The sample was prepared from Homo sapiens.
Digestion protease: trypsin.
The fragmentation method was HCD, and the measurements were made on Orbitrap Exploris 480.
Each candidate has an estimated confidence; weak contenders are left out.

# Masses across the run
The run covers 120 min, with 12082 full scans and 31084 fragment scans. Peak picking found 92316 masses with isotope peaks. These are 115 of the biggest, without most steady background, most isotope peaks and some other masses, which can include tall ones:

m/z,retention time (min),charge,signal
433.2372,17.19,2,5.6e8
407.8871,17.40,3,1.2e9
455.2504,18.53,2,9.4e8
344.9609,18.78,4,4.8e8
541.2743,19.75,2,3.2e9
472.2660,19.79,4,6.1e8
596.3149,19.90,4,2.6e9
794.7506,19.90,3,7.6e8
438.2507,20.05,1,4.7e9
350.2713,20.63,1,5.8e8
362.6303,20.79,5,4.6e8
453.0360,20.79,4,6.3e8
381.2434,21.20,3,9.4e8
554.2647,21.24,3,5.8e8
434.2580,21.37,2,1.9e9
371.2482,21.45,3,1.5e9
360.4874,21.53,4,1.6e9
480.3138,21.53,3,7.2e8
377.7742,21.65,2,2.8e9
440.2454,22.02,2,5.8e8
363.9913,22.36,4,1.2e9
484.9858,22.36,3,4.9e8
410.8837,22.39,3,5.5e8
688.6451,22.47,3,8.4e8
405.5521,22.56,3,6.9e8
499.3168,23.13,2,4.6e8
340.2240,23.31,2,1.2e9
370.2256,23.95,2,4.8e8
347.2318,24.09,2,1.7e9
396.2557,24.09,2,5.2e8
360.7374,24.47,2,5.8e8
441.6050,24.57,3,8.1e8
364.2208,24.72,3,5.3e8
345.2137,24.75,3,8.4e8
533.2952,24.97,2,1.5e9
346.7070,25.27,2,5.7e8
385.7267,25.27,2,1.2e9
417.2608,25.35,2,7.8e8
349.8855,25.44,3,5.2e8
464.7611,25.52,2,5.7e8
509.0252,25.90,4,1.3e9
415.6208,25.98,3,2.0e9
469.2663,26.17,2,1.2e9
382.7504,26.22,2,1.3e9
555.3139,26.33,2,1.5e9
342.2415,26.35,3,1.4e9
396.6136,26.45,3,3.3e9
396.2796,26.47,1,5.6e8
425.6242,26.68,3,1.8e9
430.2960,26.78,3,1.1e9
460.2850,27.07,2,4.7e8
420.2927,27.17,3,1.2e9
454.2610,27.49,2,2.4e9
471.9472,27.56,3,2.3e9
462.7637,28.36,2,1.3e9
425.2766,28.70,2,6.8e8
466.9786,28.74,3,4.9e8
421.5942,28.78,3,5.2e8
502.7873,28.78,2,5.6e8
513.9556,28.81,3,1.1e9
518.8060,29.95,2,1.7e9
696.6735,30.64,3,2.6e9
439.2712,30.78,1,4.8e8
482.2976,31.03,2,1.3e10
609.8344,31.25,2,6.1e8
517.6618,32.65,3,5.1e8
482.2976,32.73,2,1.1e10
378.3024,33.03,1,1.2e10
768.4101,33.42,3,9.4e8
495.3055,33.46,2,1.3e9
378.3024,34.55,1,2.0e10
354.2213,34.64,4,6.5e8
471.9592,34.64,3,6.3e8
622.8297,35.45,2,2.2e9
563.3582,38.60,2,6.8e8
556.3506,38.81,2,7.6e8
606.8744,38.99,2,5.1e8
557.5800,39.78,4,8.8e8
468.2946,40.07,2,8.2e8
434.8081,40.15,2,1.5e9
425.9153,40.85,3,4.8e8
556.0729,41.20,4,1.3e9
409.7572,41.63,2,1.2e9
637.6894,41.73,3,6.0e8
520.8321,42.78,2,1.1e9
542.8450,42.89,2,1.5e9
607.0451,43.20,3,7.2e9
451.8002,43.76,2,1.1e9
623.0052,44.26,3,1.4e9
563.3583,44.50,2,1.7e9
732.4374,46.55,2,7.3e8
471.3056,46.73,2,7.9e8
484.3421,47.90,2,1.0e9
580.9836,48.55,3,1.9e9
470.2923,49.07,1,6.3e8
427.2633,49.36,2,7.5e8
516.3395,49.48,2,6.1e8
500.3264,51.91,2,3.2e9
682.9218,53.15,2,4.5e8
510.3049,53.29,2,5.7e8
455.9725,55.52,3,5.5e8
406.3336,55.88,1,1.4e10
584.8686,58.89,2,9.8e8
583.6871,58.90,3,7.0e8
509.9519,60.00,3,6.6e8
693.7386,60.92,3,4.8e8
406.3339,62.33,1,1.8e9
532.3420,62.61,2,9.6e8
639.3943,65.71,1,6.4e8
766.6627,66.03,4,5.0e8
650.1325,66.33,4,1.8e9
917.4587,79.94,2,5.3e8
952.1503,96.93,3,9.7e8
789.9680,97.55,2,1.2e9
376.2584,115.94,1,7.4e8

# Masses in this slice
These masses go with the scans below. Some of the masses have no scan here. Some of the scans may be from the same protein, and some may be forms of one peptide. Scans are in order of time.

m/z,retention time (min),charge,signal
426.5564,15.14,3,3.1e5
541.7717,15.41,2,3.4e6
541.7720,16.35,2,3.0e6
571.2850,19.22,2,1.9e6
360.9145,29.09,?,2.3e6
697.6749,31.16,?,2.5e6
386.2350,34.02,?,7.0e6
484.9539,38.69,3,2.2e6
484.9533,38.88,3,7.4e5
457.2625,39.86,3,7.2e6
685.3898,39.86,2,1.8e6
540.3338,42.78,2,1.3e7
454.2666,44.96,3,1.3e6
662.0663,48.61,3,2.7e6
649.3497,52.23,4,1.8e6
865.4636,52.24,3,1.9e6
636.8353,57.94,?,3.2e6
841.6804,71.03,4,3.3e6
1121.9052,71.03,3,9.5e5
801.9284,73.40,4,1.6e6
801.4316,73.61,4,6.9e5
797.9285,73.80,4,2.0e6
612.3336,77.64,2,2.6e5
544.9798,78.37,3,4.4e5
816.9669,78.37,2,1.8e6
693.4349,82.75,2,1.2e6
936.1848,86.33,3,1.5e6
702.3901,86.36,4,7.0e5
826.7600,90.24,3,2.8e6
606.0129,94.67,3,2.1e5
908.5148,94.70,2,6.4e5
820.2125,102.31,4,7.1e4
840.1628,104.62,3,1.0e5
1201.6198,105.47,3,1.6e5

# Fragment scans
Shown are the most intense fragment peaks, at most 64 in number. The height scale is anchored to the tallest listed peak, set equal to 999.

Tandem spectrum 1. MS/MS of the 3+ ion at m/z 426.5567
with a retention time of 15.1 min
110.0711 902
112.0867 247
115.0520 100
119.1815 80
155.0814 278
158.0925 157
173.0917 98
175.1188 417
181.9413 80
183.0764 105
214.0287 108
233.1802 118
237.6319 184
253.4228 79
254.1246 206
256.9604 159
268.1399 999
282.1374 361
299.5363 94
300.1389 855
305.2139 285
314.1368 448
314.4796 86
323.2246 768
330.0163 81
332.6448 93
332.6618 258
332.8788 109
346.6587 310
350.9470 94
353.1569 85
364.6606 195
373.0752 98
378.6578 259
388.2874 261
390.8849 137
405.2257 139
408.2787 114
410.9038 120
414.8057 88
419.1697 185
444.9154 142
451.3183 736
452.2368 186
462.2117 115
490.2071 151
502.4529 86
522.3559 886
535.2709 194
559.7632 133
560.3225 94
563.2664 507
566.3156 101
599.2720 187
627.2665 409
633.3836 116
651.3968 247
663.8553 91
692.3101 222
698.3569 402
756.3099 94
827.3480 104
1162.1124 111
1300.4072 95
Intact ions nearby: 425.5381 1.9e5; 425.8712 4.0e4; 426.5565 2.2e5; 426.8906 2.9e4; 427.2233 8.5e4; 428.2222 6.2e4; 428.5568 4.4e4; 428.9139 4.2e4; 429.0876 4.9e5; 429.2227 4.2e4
Assigned peaks: y_1 +K[TMTpro] 451.3183, y_2 +A 522.3559, y_3 +E 651.3968, b_3 +M[Oxidation]DR 419.1697, b_4 +A 490.2071, b_5 +H 627.2665, b_5++ 314.1368, b_6 +E 756.3099, b_6++ 378.6578, b_7 +A 827.3480, y_3-H2O 633.3836, b_5-CH4SO 563.2664, b_6-CH4SO 692.3101, a_4 462.2117, a_5 599.2720, parent-CH4SO+++ 405.2257, imm(H) 110.0711, imm(R-NH3) 112.0867, whole tag 305.2139
First choice: M[Oxidation]DRAHEAK[TMTpro]
How sure: 98%
Could also be: none

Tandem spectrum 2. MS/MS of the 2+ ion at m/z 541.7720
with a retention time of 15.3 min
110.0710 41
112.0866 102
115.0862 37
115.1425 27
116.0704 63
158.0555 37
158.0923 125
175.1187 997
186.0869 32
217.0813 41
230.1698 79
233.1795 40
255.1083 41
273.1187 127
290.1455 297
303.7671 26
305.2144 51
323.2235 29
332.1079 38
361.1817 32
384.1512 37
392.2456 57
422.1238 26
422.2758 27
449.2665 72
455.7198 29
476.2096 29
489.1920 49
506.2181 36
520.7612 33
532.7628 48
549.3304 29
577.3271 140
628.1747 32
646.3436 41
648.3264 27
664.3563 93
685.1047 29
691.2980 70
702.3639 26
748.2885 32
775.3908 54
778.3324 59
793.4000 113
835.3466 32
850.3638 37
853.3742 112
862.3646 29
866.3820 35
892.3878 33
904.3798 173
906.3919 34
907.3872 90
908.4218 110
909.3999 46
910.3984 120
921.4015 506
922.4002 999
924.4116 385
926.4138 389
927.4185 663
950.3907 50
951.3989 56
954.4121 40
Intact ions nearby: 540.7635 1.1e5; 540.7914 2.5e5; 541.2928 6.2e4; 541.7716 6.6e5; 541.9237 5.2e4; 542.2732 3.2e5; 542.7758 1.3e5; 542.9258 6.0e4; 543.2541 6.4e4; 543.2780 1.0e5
Assigned peaks: y_1 +R 175.1187, y_2 +D 290.1455, y_4 +SE 506.2181, y_6 +GQ 691.2980, b_1 +[TMTpro]-S 392.2456, b_2 +G 449.2665, b_3 +Q 577.3271, b_4 +S 664.3563, b_5 +E 793.4000, b_6 +D 908.4218, y_1-NH3 158.0923, y_2-NH3 273.1187, y_4-NH3 489.1920, b_4-H2O 646.3436, b_5-H2O 775.3908, a_3 549.3304, parent-H2O++ 532.7628, int SED 332.1079, imm(R-NH3) 112.0866, whole tag 305.2144
First choice: [TMTpro]-SGQSEDR
How sure: 98%
Could also be: none

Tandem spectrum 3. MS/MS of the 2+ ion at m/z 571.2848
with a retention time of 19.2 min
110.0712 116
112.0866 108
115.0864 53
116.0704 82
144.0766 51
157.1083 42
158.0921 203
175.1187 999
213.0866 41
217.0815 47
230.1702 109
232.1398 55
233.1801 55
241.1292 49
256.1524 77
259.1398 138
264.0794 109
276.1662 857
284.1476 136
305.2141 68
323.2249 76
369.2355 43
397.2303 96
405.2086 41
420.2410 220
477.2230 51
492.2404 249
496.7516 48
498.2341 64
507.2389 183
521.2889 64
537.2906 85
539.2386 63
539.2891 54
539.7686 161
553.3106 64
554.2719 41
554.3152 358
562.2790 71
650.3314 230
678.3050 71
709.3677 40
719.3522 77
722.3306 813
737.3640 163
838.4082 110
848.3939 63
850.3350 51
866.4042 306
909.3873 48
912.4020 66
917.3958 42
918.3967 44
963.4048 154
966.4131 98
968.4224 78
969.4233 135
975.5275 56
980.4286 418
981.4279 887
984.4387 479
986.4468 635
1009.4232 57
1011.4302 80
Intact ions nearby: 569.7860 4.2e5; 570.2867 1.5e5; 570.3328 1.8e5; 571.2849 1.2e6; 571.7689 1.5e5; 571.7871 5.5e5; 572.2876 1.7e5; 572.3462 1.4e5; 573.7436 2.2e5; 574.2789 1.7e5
Assigned peaks: y_1 +R 175.1187, y_2 +T 276.1662, y_3 +E 405.2086, y_4 +S 492.2404, y_6 +TE 722.3306, b_1 +[TMTpro]-D 420.2410, b_2 +T 521.2889, b_3 +E 650.3314, b_4 +S 737.3640, b_5 +E 866.4042, y_1-H2O 157.1083, y_1-NH3 158.0921, y_2-NH3 259.1398, b_4-H2O 719.3522, b_5-H2O 848.3939, a_4 709.3677, a_5 838.4082, parent-H2O++ 562.2790, int ES 217.0815, imm(R-NH3) 112.0866, whole tag 305.2141
First choice: [TMTpro]-DTESETR
How sure: 99%
Could also be: none

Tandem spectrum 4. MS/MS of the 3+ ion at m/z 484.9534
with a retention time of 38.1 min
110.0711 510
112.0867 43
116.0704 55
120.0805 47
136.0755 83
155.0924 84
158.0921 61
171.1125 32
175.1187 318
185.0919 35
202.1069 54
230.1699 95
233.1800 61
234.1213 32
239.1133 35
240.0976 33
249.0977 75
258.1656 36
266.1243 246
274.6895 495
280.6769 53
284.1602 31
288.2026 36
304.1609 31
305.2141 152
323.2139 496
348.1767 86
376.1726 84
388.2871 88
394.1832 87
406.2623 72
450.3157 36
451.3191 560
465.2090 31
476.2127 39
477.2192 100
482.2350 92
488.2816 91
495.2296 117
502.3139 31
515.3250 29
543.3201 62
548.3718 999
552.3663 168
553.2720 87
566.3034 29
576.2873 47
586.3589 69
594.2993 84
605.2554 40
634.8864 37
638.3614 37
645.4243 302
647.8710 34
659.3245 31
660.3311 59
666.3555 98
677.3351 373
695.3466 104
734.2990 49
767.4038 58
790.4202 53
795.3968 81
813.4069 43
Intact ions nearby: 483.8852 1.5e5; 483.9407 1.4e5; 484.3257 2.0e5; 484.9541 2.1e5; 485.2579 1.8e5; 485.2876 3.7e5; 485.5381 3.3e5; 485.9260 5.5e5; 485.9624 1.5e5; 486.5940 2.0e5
Assigned peaks: y_1 +K[TMTpro] 451.3191, y_2 +P 548.3718, y_2++ 274.6895, y_3 +P 645.4243, y_3++ 323.2139, b_2 +HQ 266.1243, b_3 +Q 394.1832, b_4 +T 495.2296, b_5 +V 594.2993, b_6 +T 695.3466, b_6++ 348.1767, b_2-NH3 249.0977, b_3-H2O 376.1726, b_4-H2O 477.2192, b_4-H2O++ 239.1133, b_5-H2O 576.2873, b_6-H2O 677.3351, b_7-H2O 790.4202, a_5 566.3034, imm(H) 110.0711, whole tag 305.2141
First choice: HQQTVTIPPK[TMTpro]
How sure: 99%
Could also be: none

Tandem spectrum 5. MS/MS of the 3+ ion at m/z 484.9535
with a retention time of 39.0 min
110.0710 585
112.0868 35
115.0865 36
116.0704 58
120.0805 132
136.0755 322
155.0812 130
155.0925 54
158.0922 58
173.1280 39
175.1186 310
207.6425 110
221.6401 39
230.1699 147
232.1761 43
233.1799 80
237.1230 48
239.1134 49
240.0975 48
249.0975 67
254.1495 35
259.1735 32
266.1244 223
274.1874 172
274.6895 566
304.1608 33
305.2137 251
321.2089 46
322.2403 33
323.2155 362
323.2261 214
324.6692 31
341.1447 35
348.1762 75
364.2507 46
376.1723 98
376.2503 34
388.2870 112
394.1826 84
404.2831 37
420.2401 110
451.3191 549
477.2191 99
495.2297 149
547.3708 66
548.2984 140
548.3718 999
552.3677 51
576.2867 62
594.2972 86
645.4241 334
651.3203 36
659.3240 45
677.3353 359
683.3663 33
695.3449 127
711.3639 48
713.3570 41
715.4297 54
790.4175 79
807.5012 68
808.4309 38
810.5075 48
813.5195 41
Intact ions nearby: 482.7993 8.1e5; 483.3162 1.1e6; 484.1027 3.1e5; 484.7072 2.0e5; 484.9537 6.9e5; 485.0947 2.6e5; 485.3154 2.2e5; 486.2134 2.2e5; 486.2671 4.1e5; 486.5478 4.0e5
The same precursor as scan 4. Recurring here: that scan's b_5, b_6, b_6++, y_1, y_2, y_2++, y_3 and y_3++.
Assigned peaks: y_1 +K[TMTpro] 451.3191, y_2 +P 548.3718, y_2++ 274.6895, y_3 +P 645.4241, y_3++ 323.2155, b_2 +HQ 266.1244, b_3 +Q 394.1826, b_4 +T 495.2297, b_5 +V 594.2972, b_6 +T 695.3449, b_6++ 348.1762, b_7 +I 808.4309, b_2-NH3 249.0975, b_3-H2O 376.1723, b_4-H2O 477.2191, b_4-H2O++ 239.1134, b_5-H2O 576.2867, b_6-H2O 677.3353, b_7-H2O 790.4175, imm(H) 110.0710, whole tag 305.2137
First choice: HQQTVTIPPK[TMTpro]
How sure: 99%
Could also be: none

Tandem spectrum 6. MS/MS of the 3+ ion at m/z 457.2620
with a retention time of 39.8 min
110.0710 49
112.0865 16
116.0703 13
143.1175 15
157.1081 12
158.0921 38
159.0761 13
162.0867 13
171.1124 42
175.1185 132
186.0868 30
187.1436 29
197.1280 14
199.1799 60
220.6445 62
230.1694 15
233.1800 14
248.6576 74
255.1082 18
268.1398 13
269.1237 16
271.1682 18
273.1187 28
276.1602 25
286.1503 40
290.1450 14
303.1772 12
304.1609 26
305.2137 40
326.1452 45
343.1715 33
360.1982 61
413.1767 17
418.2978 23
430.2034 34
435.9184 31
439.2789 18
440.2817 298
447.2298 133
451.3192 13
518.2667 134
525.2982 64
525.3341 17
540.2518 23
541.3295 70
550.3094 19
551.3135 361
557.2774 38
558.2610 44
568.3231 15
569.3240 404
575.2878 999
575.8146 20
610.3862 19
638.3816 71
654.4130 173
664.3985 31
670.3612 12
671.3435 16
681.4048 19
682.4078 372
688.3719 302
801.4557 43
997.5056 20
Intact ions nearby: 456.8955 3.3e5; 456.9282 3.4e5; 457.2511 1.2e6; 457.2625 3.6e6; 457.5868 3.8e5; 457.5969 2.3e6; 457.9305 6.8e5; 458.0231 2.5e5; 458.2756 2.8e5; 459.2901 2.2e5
Assigned peaks: y_1 +R 175.1185, y_2 +Q 303.1772, y_3 +G 360.1982, y_4 +S 447.2298, y_5 +A 518.2667, y_6 +G 575.2878, y_7 +I 688.3719, y_8 +L 801.4557, b_2 +[TMTpro]-YT 569.3240, b_3 +L 682.4078, y_1-H2O 157.1081, y_1-NH3 158.0921, y_2-NH3 286.1503, y_3-NH3 343.1715, y_4-NH3 430.2034, y_6-H2O 557.2774, y_6-NH3 558.2610, y_7-H2O 670.3612, y_7-NH3 671.3435, b_2-H2O 551.3135, b_3-H2O 664.3985, a_1 440.2817, a_2 541.3295, a_3 654.4130, int IG-CO 143.1175, int AS 159.0761, int IG 171.1124, int GQ 186.0868, int SGQ-H2O 255.1082, int SGQ 273.1187, imm(R-NH3) 112.0865, whole tag 305.2137
First choice: [TMTpro]-YTLIGASGQR
How sure: 99%
Could also be: none

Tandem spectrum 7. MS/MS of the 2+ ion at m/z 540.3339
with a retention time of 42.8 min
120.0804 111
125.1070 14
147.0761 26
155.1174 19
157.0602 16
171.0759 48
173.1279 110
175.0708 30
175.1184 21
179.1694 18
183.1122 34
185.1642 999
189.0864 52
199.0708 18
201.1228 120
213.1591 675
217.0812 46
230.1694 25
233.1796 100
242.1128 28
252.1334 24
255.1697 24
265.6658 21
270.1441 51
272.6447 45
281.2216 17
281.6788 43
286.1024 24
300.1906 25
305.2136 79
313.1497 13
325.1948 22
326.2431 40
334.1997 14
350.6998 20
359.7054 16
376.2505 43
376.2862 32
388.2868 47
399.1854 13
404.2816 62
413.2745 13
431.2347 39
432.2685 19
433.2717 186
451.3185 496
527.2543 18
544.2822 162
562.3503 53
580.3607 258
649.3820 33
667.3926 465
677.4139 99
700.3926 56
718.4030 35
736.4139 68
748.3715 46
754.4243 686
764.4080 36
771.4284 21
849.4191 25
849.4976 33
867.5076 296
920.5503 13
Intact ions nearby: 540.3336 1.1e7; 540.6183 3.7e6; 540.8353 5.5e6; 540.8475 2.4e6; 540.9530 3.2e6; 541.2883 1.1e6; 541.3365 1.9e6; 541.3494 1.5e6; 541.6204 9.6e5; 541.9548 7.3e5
Assigned peaks: y_1 +K[TMTpro] 451.3185, y_2 +E 580.3607, y_3 +S 667.3926, y_4 +S 754.4243, y_5 +L 867.5076, b_2 +LV 213.1591, b_3 +L 326.2431, b_4 +S 413.2745, y_2-H2O 562.3503, y_3-H2O 649.3820, y_4-H2O 736.4139, y_5-H2O 849.4976, a_2 185.1642, int SS-CO 147.0761, int SS-H2O 157.0602, int LS-CO 173.1279, int SS 175.0708, int LS-H2O 183.1122, int SE-CO 189.0864, int SE-H2O 199.0708, int LS 201.1228, int SE 217.0812, int VLS 300.1906, whole tag 305.2136
First choice: LVLSSEK[TMTpro]
How sure: 98%
Could also be: none

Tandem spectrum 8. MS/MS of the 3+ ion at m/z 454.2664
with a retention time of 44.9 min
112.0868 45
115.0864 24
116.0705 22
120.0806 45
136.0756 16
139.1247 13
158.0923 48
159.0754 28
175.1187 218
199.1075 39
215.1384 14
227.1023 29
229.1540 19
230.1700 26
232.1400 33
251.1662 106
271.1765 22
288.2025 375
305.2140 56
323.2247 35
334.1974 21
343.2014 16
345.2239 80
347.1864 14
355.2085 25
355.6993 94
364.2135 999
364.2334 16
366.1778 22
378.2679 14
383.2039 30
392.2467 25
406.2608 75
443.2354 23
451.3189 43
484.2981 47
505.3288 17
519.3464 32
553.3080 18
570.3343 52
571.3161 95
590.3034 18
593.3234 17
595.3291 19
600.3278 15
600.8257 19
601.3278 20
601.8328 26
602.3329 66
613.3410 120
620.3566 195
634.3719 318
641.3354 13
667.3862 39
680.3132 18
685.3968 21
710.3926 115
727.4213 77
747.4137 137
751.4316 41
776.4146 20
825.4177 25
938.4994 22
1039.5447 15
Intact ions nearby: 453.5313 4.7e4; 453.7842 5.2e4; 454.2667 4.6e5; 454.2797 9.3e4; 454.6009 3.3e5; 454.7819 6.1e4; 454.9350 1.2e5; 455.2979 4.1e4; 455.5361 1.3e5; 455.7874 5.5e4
Assigned peaks: y_1 +R 175.1187, y_2 +G 232.1400, y_3 +L 345.2239, y_4++ +R 251.1662, y_6 +PE 727.4213, y_6++ 364.2135, b_1 +[TMTpro]-T 406.2608, b_2 +L 519.3464, b_3 +D 634.3719, y_1-NH3 158.0923, y_4-NH3 484.2981, y_5-NH3 613.3410, y_6-NH3 710.3926, y_6-H2O++ 355.2085, y_6-NH3++ 355.6993, y_7-NH3 825.4177, y_8-NH3 938.4994, a_1 378.2679, int PE-CO 199.1075, int PE 227.1023, int PER 383.2039, int PERLG 553.3080, imm(R-NH3) 112.0868, whole tag 305.2140
First choice: [TMTpro]-TLDPERLGR
How sure: 99%
Could also be: none

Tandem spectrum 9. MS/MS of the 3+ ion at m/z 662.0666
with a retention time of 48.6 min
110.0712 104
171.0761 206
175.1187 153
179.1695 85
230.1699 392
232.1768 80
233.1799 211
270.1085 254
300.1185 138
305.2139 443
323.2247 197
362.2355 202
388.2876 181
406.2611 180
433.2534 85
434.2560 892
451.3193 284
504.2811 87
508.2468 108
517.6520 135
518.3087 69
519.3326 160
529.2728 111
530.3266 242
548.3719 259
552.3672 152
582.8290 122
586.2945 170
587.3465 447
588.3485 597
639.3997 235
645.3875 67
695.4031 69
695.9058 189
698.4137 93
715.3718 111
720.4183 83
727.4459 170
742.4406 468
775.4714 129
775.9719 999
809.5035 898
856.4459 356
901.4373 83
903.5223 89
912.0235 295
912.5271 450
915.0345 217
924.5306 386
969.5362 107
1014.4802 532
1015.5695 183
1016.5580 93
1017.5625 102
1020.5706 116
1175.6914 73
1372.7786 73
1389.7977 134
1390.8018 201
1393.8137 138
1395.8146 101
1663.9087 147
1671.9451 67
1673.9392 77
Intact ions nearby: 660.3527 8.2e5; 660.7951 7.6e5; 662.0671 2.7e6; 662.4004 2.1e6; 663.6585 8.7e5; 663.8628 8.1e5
Assigned peaks: y_1 +K[TMTpro] 451.3193, y_2 +T 552.3672, y_3 +S 639.3997, y_5 +GI 809.5035, y_6 +N[Deamidated] 924.5306, y_8++ +PK[TMTpro] 727.4459, y_9++ +P 775.9719, y_9+++ 517.6520, b_1 +[TMTpro]-E 434.2560, b_5 1175.6914, b_5++ 588.3485, a_1 406.2611, int PK[TMTpro]N[Deamidated] 645.3875, int PPK[TMTpro]N[Deamidated] 742.4406, whole tag 305.2139
First choice: [TMTpro]-EPPK[TMTpro]N[Deamidated]GISTK[TMTpro]
How sure: 99%
Could also be: none

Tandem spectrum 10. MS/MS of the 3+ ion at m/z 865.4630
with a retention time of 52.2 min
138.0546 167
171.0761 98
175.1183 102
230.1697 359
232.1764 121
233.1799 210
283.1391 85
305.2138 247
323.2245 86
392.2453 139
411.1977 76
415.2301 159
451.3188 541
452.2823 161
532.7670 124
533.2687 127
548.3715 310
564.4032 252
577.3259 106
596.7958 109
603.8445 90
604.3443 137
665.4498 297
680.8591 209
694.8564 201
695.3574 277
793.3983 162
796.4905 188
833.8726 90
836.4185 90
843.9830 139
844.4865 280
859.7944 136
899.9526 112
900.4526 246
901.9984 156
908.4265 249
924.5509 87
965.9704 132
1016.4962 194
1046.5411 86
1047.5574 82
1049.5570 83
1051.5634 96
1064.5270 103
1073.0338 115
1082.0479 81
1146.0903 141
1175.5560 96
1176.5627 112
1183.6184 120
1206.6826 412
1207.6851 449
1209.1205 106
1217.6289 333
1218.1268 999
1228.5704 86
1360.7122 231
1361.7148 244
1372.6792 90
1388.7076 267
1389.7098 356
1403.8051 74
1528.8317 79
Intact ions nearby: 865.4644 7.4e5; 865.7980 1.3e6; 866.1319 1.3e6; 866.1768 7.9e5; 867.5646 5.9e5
Against scan 2, the neutral mass is about 1511.84 Da heavier. Shared peaks include that scan's b_1, b_3, b_5 and b_6.
Assigned peaks: y_1 +K[TMTpro] 451.3188, y_2 +L 564.4032, y_3 +T 665.4498, y_4 +M 796.4905, y_5 +Q 924.5509, y_8 +PGQ 1206.6826, y_8++ 603.8445, y_12++ 843.9830, b_1 +[TMTpro]-S 392.2453, b_3 +GQ 577.3259, b_5 +SE 793.3983, b_6 +D 908.4265, b_7 +R 1064.5270, b_7++ 532.7670, b_8++ +Q 596.7958, b_10 +PV 1388.7076, b_10++ 694.8564, b_14++ 899.9526, b_8-NH3 1175.5560, a_10 1360.7122, parent-NH3+++ 859.7944, int PGQ 283.1391, int PGQQ 411.1977, whole tag 305.2138, b_7++ 13C 533.2687, b_10++ 13C 695.3574, y_12++ 13C 844.4865, b_8-NH3 13C 1176.5627, y_8 13C 1207.6851, a_10 13C 1361.7148, b_10 13C 1389.7098
First choice: [TMTpro]-SGQSEDRQPVPGQQMTLK[TMTpro]
How sure: 99%
Could also be: none

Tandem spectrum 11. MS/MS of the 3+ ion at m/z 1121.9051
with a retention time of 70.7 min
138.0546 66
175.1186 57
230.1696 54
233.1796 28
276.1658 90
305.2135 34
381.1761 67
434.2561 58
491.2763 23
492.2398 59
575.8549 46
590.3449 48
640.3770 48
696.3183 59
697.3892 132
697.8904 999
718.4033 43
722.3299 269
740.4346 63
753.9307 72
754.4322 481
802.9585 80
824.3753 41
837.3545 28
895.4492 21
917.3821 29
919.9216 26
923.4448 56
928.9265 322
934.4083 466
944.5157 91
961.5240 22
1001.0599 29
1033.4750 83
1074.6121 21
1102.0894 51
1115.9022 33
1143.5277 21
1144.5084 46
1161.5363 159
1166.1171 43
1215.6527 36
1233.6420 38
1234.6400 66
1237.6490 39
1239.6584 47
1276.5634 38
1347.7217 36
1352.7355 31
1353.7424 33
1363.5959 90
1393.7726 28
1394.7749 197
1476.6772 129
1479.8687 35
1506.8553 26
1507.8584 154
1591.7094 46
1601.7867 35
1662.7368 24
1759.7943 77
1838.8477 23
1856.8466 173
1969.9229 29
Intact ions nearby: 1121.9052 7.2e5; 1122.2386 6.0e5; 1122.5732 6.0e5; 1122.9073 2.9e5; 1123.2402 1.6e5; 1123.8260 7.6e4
Against scan 3, the neutral mass is about 2222.14 Da heavier. Shared peaks include that scan's y_1, y_2, y_4 and y_6.
Assigned peaks: y_1 +R 175.1186, y_2 +T 276.1658, y_4 +SE 492.2398, y_6 +TE 722.3299, y_7 +D 837.3545, y_8 +P 934.4083, y_9 +V 1033.4750, y_10 +Q 1161.5363, y_11 +D 1276.5634, y_12 +S 1363.5959, y_13 +L 1476.6772, y_14 +D 1591.7094, y_15 +A 1662.7368, y_16 +P 1759.7943, y_17 +P 1856.8466, y_17++ 928.9265, y_18 +I 1969.9229, b_1 +[TMTpro]-E 434.2561, b_2 +G 491.2763, b_3 +V 590.3449, b_4 +Q 718.4033, b_5++ +K[TMTpro] 575.8549, b_6++ +E 640.3770, b_7 +D 1394.7749, b_7++ 697.8904, b_8 +I 1507.8584, b_8++ 754.4322, b_9++ +P 802.9585, b_12++ +PAD 944.5157, b_13++ +L 1001.0599, b_15++ +SD 1102.0894, b_16++ +Q 1166.1171, b_17++ +V 1215.6527, y_8-NH3 917.3821, y_10-H2O 1143.5277, y_10-NH3 1144.5084, y_17-H2O 1838.8477, y_17-H2O++ 919.9216, a_8 1479.8687, parent-H2O+++ 1115.9022, int PPAD 381.1761, whole tag 305.2135
First choice: [TMTpro]-EGVQK[TMTpro]EDIPPADLSDQVPDTESETR
How sure: 99%
Could also be: none

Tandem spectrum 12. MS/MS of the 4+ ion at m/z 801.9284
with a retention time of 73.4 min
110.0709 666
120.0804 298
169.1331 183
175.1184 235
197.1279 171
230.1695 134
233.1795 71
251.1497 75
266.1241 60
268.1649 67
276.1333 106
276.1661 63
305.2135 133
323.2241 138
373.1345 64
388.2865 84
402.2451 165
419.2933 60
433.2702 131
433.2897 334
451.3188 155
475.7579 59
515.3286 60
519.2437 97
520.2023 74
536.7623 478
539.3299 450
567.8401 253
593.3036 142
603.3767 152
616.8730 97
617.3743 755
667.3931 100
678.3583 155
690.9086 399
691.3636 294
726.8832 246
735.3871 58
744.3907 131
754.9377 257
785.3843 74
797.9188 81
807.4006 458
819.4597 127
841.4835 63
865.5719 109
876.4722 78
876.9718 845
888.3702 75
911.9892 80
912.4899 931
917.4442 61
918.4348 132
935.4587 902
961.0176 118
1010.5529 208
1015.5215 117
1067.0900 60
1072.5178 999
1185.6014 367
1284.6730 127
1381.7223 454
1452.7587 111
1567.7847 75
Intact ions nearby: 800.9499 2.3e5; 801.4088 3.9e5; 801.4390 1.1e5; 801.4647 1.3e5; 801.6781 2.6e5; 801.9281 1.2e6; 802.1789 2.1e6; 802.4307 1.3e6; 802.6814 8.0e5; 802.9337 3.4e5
Assigned peaks: y_1 +R 175.1184, y_4 +GGL 402.2451, y_5 +I 515.3286, y_6 +M[Dioxidation] 678.3583, y_7 +E 807.4006, y_8 +Q 935.4587, y_9 +H 1072.5178, y_9++ 536.7623, y_10 +I 1185.6014, y_10++ 593.3036, y_11 +V 1284.6730, y_12 +P 1381.7223, y_12++ 691.3636, y_13 +A 1452.7587, y_13++ 726.8832, y_14 +D 1567.7847, b_1 +[TMTpro]-Q 433.2702, b_2 +K[TMTpro] 865.5719, b_2++ 433.2897, b_4++ +PD 539.3299, b_5++ +G 567.8401, b_6++ +V 617.3743, b_7++ +F 690.9086, b_8++ +Q 754.9377, b_9++ +E 819.4597, b_10++ +D 876.9718, b_11++ +A 912.4899, b_12++ +P 961.0176, b_13++ +V 1010.5529, b_14++ +I 1067.0900, y_8-H2O 917.4442, y_8-NH3 918.4348, int PV-CO 169.1331, int PV 197.1279, int IH 251.1497, int HQ 266.1241, int APV 268.1649, int FQ 276.1333, int QED 373.1345, int FQED 520.2023, imm(H) 110.0709, imm(F) 120.0804, whole tag 305.2135
First choice: [TMTpro]-QK[TMTpro]PDGVFQEDAPVIHQEM[Dioxidation]IGGLR
How sure: 90%
Could also be: none

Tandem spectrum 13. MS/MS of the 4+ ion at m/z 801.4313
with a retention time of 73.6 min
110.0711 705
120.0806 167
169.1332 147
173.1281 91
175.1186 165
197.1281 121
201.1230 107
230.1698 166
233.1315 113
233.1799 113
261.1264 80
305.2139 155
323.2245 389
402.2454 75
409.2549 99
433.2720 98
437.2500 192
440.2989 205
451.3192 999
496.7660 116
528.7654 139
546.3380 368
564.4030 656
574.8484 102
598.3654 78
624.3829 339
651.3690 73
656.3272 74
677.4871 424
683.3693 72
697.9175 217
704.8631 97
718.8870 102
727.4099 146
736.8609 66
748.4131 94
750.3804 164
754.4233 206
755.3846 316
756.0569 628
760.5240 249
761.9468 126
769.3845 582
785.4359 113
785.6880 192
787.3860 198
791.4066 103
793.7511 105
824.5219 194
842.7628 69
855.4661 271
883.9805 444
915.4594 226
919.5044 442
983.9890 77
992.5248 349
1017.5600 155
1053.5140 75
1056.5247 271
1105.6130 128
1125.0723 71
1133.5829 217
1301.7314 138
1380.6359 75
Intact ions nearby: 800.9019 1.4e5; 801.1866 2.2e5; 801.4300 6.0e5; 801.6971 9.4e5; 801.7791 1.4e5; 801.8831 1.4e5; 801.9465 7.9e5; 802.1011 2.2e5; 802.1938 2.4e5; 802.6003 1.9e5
Assigned peaks: none
First choice: unassigned

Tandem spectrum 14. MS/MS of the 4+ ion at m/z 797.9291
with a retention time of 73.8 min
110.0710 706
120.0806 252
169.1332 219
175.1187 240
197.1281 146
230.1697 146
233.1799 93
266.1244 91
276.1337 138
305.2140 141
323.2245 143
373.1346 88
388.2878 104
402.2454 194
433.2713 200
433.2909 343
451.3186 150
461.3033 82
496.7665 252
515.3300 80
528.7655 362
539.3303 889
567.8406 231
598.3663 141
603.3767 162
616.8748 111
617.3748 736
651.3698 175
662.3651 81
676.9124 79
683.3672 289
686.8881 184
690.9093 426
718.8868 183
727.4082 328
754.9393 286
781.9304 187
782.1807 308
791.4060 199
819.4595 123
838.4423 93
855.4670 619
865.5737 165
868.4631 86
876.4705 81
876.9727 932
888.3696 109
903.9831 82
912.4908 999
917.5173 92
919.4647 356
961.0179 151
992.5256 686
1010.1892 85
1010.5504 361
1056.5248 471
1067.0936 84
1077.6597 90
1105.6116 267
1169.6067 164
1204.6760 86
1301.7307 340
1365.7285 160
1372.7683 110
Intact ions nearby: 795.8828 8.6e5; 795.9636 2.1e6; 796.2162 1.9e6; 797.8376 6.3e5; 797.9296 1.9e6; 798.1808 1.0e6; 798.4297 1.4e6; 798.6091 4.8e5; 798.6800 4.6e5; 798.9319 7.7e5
Relative to scan 12, this peptide measures about 16.00 Da lighter. Shared peaks include that scan's b_10++, b_11++, b_12++, b_13++, b_14++, y_1, y_4 and y_5. Shifted by that mass, divided by the ion's charge: scan 12's y_6 to 662.3651, y_7 to 791.4060, y_8 to 919.4647, y_9 to 1056.5248, y_9++ to 528.7655.
Assigned peaks: y_1 +R 175.1187, y_4 +GGL 402.2454, y_5 +I 515.3300, y_6 +M[Oxidation] 662.3651, y_7 +E 791.4060, y_8 +Q 919.4647, y_9 +H 1056.5248, y_9++ 528.7655, y_10 +I 1169.6067, y_12 +PV 1365.7285, y_12++ 683.3672, y_13++ +A 718.8868, b_1 +[TMTpro]-Q 433.2713, b_2 +K[TMTpro] 865.5737, b_2++ 433.2909, b_4 +PD 1077.6597, b_4++ 539.3303, b_5++ +G 567.8406, b_6++ +V 617.3748, b_7++ +F 690.9093, b_8++ +Q 754.9393, b_9++ +E 819.4595, b_10++ +D 876.9727, b_11++ +A 912.4908, b_12++ +P 961.0179, b_13++ +V 1010.5504, b_14++ +I 1067.0936, y_6-CH4SO 598.3663, y_7-CH4SO 727.4082, y_8-CH4SO 855.4670, y_9-CH4SO 992.5256, y_9-CH4SO++ 496.7665, y_10-CH4SO 1105.6116, y_11-CH4SO 1204.6760, y_12-CH4SO 1301.7307, y_12-CH4SO++ 651.3698, y_13-CH4SO 1372.7683, y_13-CH4SO++ 686.8881, b_10-NH3++ 868.4631, b_11-NH3++ 903.9831, parent-CH4SO++++ 781.9304, int PV-CO 169.1332, int PV 197.1281, int HQ 266.1244, int FQ 276.1337, int QED 373.1346, imm(H) 110.0710, imm(F) 120.0806, whole tag 305.2140, parent-CH4SO++++ 13C 782.1807
First choice: [TMTpro]-QK[TMTpro]PDGVFQEDAPVIHQEM[Oxidation]IGGLR
How sure: 99%
Could also be: none

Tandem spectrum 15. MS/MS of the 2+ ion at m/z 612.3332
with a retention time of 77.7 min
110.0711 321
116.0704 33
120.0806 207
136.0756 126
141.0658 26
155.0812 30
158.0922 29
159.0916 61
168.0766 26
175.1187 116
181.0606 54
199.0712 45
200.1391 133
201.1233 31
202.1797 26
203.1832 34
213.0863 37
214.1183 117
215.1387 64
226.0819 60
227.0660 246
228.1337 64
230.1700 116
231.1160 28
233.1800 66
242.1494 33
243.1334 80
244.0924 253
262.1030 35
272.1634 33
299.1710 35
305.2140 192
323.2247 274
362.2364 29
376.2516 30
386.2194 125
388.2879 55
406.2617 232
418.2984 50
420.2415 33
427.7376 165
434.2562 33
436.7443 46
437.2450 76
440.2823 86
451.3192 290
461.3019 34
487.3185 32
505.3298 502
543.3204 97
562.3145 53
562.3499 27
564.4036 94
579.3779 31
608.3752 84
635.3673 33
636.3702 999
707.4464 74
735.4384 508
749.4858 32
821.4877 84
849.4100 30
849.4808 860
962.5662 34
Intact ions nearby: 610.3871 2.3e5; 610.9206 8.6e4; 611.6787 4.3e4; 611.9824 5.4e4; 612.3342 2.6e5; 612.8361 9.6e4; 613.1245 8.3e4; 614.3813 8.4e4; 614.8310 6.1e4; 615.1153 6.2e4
Assigned peaks: y_2 +EN 262.1030, b_1 +[TMTpro]-T 406.2617, b_2 +V 505.3298, b_3 +M 636.3702, b_4 +V 735.4384, b_5 +N 849.4808, b_6 +I 962.5662, y_2-H2O 244.0924, b_2-H2O 487.3185, a_3 608.3752, a_4 707.4464, a_5 821.4877, int NI-CO 200.1391, int VN 214.1183, int IE-CO 215.1387, int NI 228.1337, int VM 231.1160, int IE 243.1334, whole tag 305.2140
First choice: [TMTpro]-TVMVNIEN
How sure: 98%
Could also be: none

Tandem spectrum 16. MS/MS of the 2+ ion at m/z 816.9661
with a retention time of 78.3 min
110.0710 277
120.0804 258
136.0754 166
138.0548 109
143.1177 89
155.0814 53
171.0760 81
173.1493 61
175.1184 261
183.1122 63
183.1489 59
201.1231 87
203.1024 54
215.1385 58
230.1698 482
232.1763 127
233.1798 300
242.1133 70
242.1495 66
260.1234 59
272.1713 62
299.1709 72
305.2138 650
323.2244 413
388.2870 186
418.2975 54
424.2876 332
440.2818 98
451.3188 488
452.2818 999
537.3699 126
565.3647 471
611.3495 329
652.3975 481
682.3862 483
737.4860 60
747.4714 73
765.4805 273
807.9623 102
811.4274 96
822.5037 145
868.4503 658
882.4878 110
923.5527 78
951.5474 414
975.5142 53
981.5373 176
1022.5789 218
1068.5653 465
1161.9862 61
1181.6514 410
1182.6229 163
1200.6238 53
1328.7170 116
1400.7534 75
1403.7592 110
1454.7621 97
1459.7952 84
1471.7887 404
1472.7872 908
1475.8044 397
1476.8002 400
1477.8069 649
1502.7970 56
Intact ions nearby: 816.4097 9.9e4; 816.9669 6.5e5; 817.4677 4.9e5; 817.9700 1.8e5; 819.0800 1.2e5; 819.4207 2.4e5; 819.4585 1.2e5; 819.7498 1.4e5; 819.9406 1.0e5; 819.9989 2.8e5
Assigned peaks: y_1 +K[TMTpro] 451.3188, y_2 +C[Carbamidomethyl] 611.3495, y_3 +A 682.3862, y_4 +E 811.4274, y_5 +G 868.4503, y_6 +L 981.5373, y_7 +S 1068.5653, y_8 +I 1181.6514, b_1 +[TMTpro]-F 452.2818, b_2 +I 565.3647, b_3 +S 652.3975, b_4 +L 765.4805, b_5 +G 822.5037, b_6 +E 951.5474, b_7 +A 1022.5789, b_8 +C[Carbamidomethyl] 1182.6229, b_4-H2O 747.4714, a_1 424.2876, a_2 537.3699, a_4 737.4860, a_6 923.5527, parent-H2O++ 807.9623, int IS-H2O 183.1122, int IS 201.1231, imm(F) 120.0804, whole tag 305.2138
First choice: [TMTpro]-FISLGEAC[Carbamidomethyl]K[TMTpro]
How sure: 99%
Could also be: none

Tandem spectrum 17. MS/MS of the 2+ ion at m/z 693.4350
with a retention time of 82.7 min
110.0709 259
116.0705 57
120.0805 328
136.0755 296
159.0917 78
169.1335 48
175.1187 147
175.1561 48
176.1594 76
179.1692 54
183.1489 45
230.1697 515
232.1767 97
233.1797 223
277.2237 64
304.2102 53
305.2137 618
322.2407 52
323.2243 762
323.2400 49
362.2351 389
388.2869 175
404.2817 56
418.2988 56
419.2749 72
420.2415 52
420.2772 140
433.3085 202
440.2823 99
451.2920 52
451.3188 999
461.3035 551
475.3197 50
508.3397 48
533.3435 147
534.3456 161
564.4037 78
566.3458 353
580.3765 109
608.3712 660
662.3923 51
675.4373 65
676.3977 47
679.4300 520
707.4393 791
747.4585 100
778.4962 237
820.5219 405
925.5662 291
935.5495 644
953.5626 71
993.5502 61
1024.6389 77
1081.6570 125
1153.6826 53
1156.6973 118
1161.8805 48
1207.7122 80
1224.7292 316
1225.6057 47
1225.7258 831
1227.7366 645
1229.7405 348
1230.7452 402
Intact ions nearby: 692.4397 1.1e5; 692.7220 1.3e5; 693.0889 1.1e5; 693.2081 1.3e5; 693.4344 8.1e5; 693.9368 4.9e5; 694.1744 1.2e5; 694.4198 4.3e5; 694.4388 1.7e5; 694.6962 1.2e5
Assigned peaks: y_1 +K[TMTpro] 451.3188, y_2 +N[Deamidated] 566.3458, y_3 +L 679.4300, y_4 +V 778.4962, y_5 +F 925.5662, y_6 +V 1024.6389, b_1 +[TMTpro]-G 362.2351, b_2 +V 461.3035, b_3 +F 608.3712, b_4 +V 707.4393, b_5 +L 820.5219, b_6 +N[Deamidated] 935.5495, a_2 433.3085, a_3 580.3765, imm(F) 120.0805, whole tag 305.2137
First choice: [TMTpro]-GVFVLN[Deamidated]K[TMTpro]
How sure: 99%
Could also be: none

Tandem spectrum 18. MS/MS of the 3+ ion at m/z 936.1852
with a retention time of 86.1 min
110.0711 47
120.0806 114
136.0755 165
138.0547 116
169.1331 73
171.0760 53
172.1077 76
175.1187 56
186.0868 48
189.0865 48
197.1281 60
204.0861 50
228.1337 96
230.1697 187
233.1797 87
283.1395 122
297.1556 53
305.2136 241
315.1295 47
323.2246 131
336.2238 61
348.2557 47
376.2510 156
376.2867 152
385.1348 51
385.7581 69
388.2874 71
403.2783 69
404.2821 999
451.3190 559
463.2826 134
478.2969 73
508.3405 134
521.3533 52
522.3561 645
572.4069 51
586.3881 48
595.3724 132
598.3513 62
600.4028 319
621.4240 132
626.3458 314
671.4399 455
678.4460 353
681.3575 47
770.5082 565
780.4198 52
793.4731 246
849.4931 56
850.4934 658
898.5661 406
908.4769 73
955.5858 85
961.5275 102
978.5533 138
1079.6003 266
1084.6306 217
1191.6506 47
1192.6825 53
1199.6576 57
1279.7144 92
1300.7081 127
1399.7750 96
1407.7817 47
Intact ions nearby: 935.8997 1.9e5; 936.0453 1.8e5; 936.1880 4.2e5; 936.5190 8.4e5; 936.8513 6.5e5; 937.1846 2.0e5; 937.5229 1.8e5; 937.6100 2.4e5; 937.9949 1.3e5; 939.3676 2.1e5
Assigned peaks: y_1 +K[TMTpro] 451.3190, y_2 +A 522.3561, y_3 +V 621.4240, y_4 +G 678.4460, y_5 +D 793.4731, y_6 +G 850.4934, y_7 +Q 978.5533, y_8 +T 1079.6003, y_9 +L 1192.6825, y_10 +S 1279.7144, y_11 +Q 1407.7817, b_1 +[TMTpro]-V 404.2821, b_3 +PV 600.4028, b_4 +A 671.4399, b_5 +V 770.5082, b_6 +Q 898.5661, b_7 +G 955.5858, b_8 +E 1084.6306, b_9 +D 1199.6576, b_10 +T 1300.7081, b_11 +V 1399.7750, y_7-NH3 961.5275, a_1 376.2867, a_3 572.4069, int PV-CO 169.1331, int QG 186.0868, int PV 197.1281, int VQ 228.1337, int QGE 315.1295, whole tag 305.2136
First choice: [TMTpro]-VPVAVQGEDTVQSLTQGDGVAK[TMTpro]
How sure: 99%
Could also be: none

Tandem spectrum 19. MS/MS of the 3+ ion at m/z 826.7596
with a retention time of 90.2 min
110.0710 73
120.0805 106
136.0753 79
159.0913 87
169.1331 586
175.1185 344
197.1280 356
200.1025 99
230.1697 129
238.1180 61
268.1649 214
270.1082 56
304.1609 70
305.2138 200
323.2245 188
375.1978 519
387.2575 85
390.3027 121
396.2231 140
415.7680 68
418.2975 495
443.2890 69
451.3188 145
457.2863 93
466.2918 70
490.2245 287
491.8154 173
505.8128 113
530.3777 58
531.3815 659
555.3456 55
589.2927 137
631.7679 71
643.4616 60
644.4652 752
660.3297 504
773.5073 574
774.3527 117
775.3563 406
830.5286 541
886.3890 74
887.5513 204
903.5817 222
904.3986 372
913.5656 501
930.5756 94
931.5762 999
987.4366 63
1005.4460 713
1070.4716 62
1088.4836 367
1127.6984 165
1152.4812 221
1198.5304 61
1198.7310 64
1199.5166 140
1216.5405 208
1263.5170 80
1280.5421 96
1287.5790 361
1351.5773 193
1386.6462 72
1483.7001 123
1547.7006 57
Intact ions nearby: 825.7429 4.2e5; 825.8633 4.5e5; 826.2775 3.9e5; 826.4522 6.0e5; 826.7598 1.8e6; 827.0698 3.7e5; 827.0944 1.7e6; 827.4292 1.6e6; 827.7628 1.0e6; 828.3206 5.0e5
Assigned peaks: y_1 +R 175.1185, y_2 +E 304.1609, y_3 +A 375.1978, y_4 +D 490.2245, y_5 +V 589.2927, y_6 +A 660.3297, y_7 +D 775.3563, y_8 +E 904.3986, y_9 +T 1005.4460, y_10 +M[Oxidation] 1152.4812, y_11 +Q 1280.5421, y_12 +A 1351.5773, y_14 +PV 1547.7006, y_14++ 774.3527, b_1 +[TMTpro]-I 418.2975, b_2 +L 531.3815, b_3 +L 644.4652, b_4 +Q[Deamidated] 773.5073, b_5 +G 830.5286, b_6 +T 931.5762, b_8 +PV 1127.6984, b_9 +A 1198.7310, y_8-H2O 886.3890, y_9-H2O 987.4366, y_10-CH4SO 1088.4836, y_11-CH4SO 1216.5405, y_11-NH3 1263.5170, y_11-H2O++ 631.7679, y_12-CH4SO 1287.5790, y_13-CH4SO 1386.6462, y_14-CH4SO 1483.7001, b_6-H2O 913.5656, a_1 390.3027, a_6 903.5817, int PV-CO 169.1331, int PV 197.1280, int AQ 200.1025, int PVA 268.1649, int PVAQ 396.2231, whole tag 305.2138
First choice: [TMTpro]-ILLQ[Deamidated]GTPVAQM[Oxidation]TEDAVDAER
How sure: 99%
Could also be: none

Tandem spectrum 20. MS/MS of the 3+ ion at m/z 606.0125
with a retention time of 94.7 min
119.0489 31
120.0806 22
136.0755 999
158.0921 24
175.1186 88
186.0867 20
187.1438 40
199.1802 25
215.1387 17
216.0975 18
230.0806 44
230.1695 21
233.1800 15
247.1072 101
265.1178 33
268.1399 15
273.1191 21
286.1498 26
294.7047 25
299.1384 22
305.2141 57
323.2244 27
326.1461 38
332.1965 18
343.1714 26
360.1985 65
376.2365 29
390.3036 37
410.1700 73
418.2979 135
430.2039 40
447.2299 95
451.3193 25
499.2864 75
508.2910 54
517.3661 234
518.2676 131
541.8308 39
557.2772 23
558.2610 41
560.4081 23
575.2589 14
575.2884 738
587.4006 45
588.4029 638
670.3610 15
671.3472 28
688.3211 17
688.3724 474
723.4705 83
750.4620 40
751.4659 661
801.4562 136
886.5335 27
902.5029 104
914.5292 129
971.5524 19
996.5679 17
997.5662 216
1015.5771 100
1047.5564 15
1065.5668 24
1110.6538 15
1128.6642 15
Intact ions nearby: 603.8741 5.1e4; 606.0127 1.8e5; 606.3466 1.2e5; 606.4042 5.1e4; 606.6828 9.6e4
Relative to scan 6, this peptide measures about 446.25 Da heavier. The peaks in common include that scan's y_1, y_3, y_4, y_5, y_6, y_7 and y_8. Shifted by that mass: that scan's b_2 to 1015.5771 (b_6 here), b_3 to 1128.6642 (b_7 here).
Assigned peaks: y_1 +R 175.1186, y_3 +GQ 360.1985, y_4 +S 447.2299, y_5 +A 518.2676, y_6 +G 575.2884, y_7 +I 688.3724, y_8 +L 801.4562, y_9 +T 902.5029, y_10 +Y 1065.5668, b_1 +[TMTpro]-L 418.2979, b_2 +V 517.3661, b_3 +A 588.4029, b_4 +Y 751.4659, b_5 +Y 914.5292, b_6 +T 1015.5771, b_7 +L 1128.6642, y_1-NH3 158.0921, y_2-NH3 286.1498, y_3-NH3 343.1714, y_4-NH3 430.2039, y_6-H2O 557.2772, y_6-NH3 558.2610, y_7-H2O 670.3610, y_7-NH3 671.3472, y_10-H2O 1047.5564, b_6-H2O 997.5662, b_7-H2O 1110.6538, a_1 390.3036, a_3 560.4081, a_4 723.4705, a_5 886.5335, int GQ 186.0867, int TL-CO 187.1438, int TL 215.1387, int GAS 216.0975, int YT-H2O 247.1072, int YT 265.1178, int SGQ 273.1191, imm(Y) 136.0755, whole tag 305.2141
First choice: [TMTpro]-LVAYYTLIGASGQR
How sure: 99%
Could also be: none

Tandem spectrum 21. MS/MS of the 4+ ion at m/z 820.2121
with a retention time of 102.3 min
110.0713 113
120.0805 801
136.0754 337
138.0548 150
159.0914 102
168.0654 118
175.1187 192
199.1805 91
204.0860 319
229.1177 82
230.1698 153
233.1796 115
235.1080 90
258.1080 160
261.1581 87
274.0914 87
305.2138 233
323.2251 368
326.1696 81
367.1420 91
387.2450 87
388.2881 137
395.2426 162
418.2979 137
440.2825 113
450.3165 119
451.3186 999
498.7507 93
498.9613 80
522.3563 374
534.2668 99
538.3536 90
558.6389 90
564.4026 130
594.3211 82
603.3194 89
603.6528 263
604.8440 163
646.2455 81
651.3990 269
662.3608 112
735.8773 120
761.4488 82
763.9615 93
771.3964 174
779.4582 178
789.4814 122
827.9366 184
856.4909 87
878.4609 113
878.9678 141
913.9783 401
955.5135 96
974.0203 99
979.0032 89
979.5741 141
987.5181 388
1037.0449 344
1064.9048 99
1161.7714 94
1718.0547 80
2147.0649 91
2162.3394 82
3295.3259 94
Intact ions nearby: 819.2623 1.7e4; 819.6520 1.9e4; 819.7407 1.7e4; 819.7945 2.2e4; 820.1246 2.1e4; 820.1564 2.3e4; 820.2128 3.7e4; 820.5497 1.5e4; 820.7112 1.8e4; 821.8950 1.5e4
Assigned peaks: y_1 +K[TMTpro] 451.3186, y_2 +A 522.3563, y_3 +E 651.3990, y_4 +Q 779.4582, y_6 +SL 979.5741, b_5++ 604.8440, b_6++ +D 662.3608, b_7++ +M[Oxidation] 735.8773, b_8++ +A 771.3964, b_9++ +L 827.9366, b_10++ +T 878.4609, b_11++ +A 913.9783, b_12++ +F 987.5181, b_13++ +V 1037.0449, y_4-H2O 761.4488, b_12-NH3++ 979.0032, int QE 258.1080, imm(F) 120.0805, whole tag 305.2138, b_10++ 13C 878.9678
First choice: [TMTpro]-NNNEK[TMTpro]DM[Oxidation]ALTAFVLISLQEAK[TMTpro]
How sure: 99%
Could also be: none

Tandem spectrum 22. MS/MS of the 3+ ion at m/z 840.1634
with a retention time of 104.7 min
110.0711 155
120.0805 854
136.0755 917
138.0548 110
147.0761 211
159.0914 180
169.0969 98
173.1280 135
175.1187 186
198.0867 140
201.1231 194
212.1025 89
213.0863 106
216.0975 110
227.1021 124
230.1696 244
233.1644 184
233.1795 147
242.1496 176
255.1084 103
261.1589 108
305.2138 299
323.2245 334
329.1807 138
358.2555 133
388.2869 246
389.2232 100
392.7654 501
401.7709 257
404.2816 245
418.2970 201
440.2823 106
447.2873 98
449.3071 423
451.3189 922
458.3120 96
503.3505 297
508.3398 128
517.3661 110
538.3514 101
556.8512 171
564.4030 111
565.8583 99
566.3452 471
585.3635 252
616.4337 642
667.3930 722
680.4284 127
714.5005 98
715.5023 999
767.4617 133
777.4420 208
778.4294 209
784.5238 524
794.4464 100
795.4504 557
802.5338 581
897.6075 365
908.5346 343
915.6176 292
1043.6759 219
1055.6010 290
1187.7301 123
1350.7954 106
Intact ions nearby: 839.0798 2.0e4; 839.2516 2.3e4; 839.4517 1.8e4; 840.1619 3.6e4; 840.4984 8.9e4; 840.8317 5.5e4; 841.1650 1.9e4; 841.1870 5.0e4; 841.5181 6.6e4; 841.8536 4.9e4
Assigned peaks: y_1 +K[TMTpro] 451.3189, y_2 +D 566.3452, y_3 +T 667.3930, y_4 +Q 795.4504, y_5 +I 908.5346, y_6 +F 1055.6010, b_1 +[TMTpro]-V 404.2816, b_2 +V 503.3505, b_3 +L 616.4337, b_4 +V 715.5023, b_5 +S 802.5338, b_6 +L 915.6176, b_7 +Q 1043.6759, b_9 +SG 1187.7301, b_10 +Y 1350.7954, y_4-H2O 777.4420, y_4-NH3 778.4294, y_4-H2O++ 389.2232, b_5-H2O 784.5238, b_6-H2O 897.6075, int SL-CO 173.1280, int QS-H2O 198.0867, int SL 201.1231, int QS 216.0975, int LF-CO 233.1644, int LQ 242.1496, int LF 261.1589, int SLQ 329.1807, imm(F) 120.0805, imm(Y) 136.0755, whole tag 305.2138
First choice: [TMTpro]-VVLVSLQSGYLFIQTDK[TMTpro]
How sure: 99%
Could also be: none

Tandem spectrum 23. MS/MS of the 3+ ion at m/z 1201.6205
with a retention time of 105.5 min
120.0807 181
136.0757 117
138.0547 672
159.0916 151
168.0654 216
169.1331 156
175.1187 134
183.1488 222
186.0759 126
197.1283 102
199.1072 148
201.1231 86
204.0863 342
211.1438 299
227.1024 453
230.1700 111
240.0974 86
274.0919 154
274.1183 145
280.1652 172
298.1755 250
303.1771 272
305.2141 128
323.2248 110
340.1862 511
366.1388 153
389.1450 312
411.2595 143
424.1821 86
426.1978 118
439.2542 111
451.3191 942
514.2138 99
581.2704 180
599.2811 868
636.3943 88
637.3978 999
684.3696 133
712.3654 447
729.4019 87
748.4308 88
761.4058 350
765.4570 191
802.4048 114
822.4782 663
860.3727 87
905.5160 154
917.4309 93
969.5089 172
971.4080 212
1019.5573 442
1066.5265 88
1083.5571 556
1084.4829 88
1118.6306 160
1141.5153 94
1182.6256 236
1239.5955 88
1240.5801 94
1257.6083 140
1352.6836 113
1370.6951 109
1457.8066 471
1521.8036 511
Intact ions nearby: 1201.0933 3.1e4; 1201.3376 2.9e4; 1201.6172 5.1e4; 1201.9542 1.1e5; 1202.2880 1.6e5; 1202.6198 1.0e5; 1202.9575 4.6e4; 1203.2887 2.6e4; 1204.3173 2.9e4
Assigned peaks: y_1 +K[TMTpro] 451.3191, y_2 +W 637.3978, y_3 +Q 765.4570, y_4 +G 822.4782, y_5 +M[Oxidation] 969.5089, y_6 +N 1083.5571, y_7 +V 1182.6256, y_10 +PEL 1521.8036, y_10++ 761.4058, b_8 860.3727, b_12 1257.6083, b_13 +L 1370.6951, y_3-NH3 748.4308, y_5-CH4SO 905.5160, y_6-CH4SO 1019.5573, y_6-NH3 1066.5265, y_7-CH4SO 1118.6306, y_10-CH4SO 1457.8066, y_10-CH4SO++ 729.4019, b_4-H2O 426.1978, b_5-NH3 514.2138, b_9-NH3 971.4080, b_10-NH3 1084.4829, b_11-NH3 1141.5153, b_12-H2O 1239.5955, b_12-NH3 1240.5801, b_13-H2O 1352.6836, int LP-CO 183.1488, int PE-CO 199.1072, int SL 201.1231, int LP 211.1438, int PE 227.1024, int SW 274.1183, int PLS-H2O 280.1652, int PLS 298.1755, int IPE 340.1862, int SWD 389.1450, int LPLS 411.2595, int PELV 439.2542, int PLSWD 599.2811, int PLSWDI 712.3654, imm(W) 159.0916, whole tag 305.2141
First choice: QDSLSSQNQLGVLPLSWDIPELVNM[Oxidation]GQWK[TMTpro]
How sure: 90%
Could also be: none

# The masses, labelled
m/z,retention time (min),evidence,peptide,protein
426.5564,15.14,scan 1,M[Oxidation]DRAHEAK[TMTpro],C3
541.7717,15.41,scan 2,[TMTpro]-SGQSEDR,C3
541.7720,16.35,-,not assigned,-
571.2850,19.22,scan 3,[TMTpro]-DTESETR,C3
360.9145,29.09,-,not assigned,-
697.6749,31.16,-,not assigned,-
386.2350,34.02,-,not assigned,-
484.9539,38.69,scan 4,HQQTVTIPPK[TMTpro],C3
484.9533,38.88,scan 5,HQQTVTIPPK[TMTpro],C3
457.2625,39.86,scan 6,[TMTpro]-YTLIGASGQR,C3
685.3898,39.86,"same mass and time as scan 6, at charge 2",[TMTpro]-YTLIGASGQR,C3
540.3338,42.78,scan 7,LVLSSEK[TMTpro],C3 (or a close relative)
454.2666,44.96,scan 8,[TMTpro]-TLDPERLGR,C3
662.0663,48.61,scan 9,[TMTpro]-EPPK[TMTpro]N[Deamidated]GISTK[TMTpro],C3
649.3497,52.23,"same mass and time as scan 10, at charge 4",[TMTpro]-SGQSEDRQPVPGQQMTLK[TMTpro],C3
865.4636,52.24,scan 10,[TMTpro]-SGQSEDRQPVPGQQMTLK[TMTpro],C3
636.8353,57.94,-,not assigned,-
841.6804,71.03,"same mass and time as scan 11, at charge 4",[TMTpro]-EGVQK[TMTpro]EDIPPADLSDQVPDTESETR,C3
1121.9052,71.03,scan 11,[TMTpro]-EGVQK[TMTpro]EDIPPADLSDQVPDTESETR,C3
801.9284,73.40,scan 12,[TMTpro]-QK[TMTpro]PDGVFQEDAPVIHQEM[Dioxidation]IGGLR,C3
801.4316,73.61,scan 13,not assigned,-
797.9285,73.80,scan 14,[TMTpro]-QK[TMTpro]PDGVFQEDAPVIHQEM[Oxidation]IGGLR,C3
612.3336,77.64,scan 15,[TMTpro]-TVMVNIEN,C3
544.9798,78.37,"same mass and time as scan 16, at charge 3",[TMTpro]-FISLGEAC[Carbamidomethyl]K[TMTpro],C3
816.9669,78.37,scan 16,[TMTpro]-FISLGEAC[Carbamidomethyl]K[TMTpro],C3
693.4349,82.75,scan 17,[TMTpro]-GVFVLN[Deamidated]K[TMTpro],C3
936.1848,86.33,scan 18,[TMTpro]-VPVAVQGEDTVQSLTQGDGVAK[TMTpro],C3
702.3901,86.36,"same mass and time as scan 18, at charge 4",[TMTpro]-VPVAVQGEDTVQSLTQGDGVAK[TMTpro],C3
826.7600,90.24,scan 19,[TMTpro]-ILLQ[Deamidated]GTPVAQM[Oxidation]TEDAVDAER,C3
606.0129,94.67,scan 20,[TMTpro]-LVAYYTLIGASGQR,C3
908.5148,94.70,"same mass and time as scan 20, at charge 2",[TMTpro]-LVAYYTLIGASGQR,C3
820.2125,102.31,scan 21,[TMTpro]-NNNEK[TMTpro]DM[Oxidation]ALTAFVLISLQEAK[TMTpro],C3
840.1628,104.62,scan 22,[TMTpro]-VVLVSLQSGYLFIQTDK[TMTpro],C3
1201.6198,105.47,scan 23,QDSLSSQNQLGVLPLSWDIPELVNM[Oxidation]GQWK[TMTpro],C3

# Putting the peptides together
- Scans 1, 2, 3, 4, 5, 6, 7, 8, 9, 10, 11, 12, 14, 15, 16, 17, 18, 19, 20, 21, 22 and 23: 20 peptides of Complement C3 (C3, P01024). These scans cover residues 67-73, 120-136, 162-169, 177-205, 387-408, 479-486, 531-544, 567-584, 601-607, 713-721, 780-789, 882-891, 946-999 and 1112-1155 of its 1663 residues. 1 of the peptides could also come from a close relative.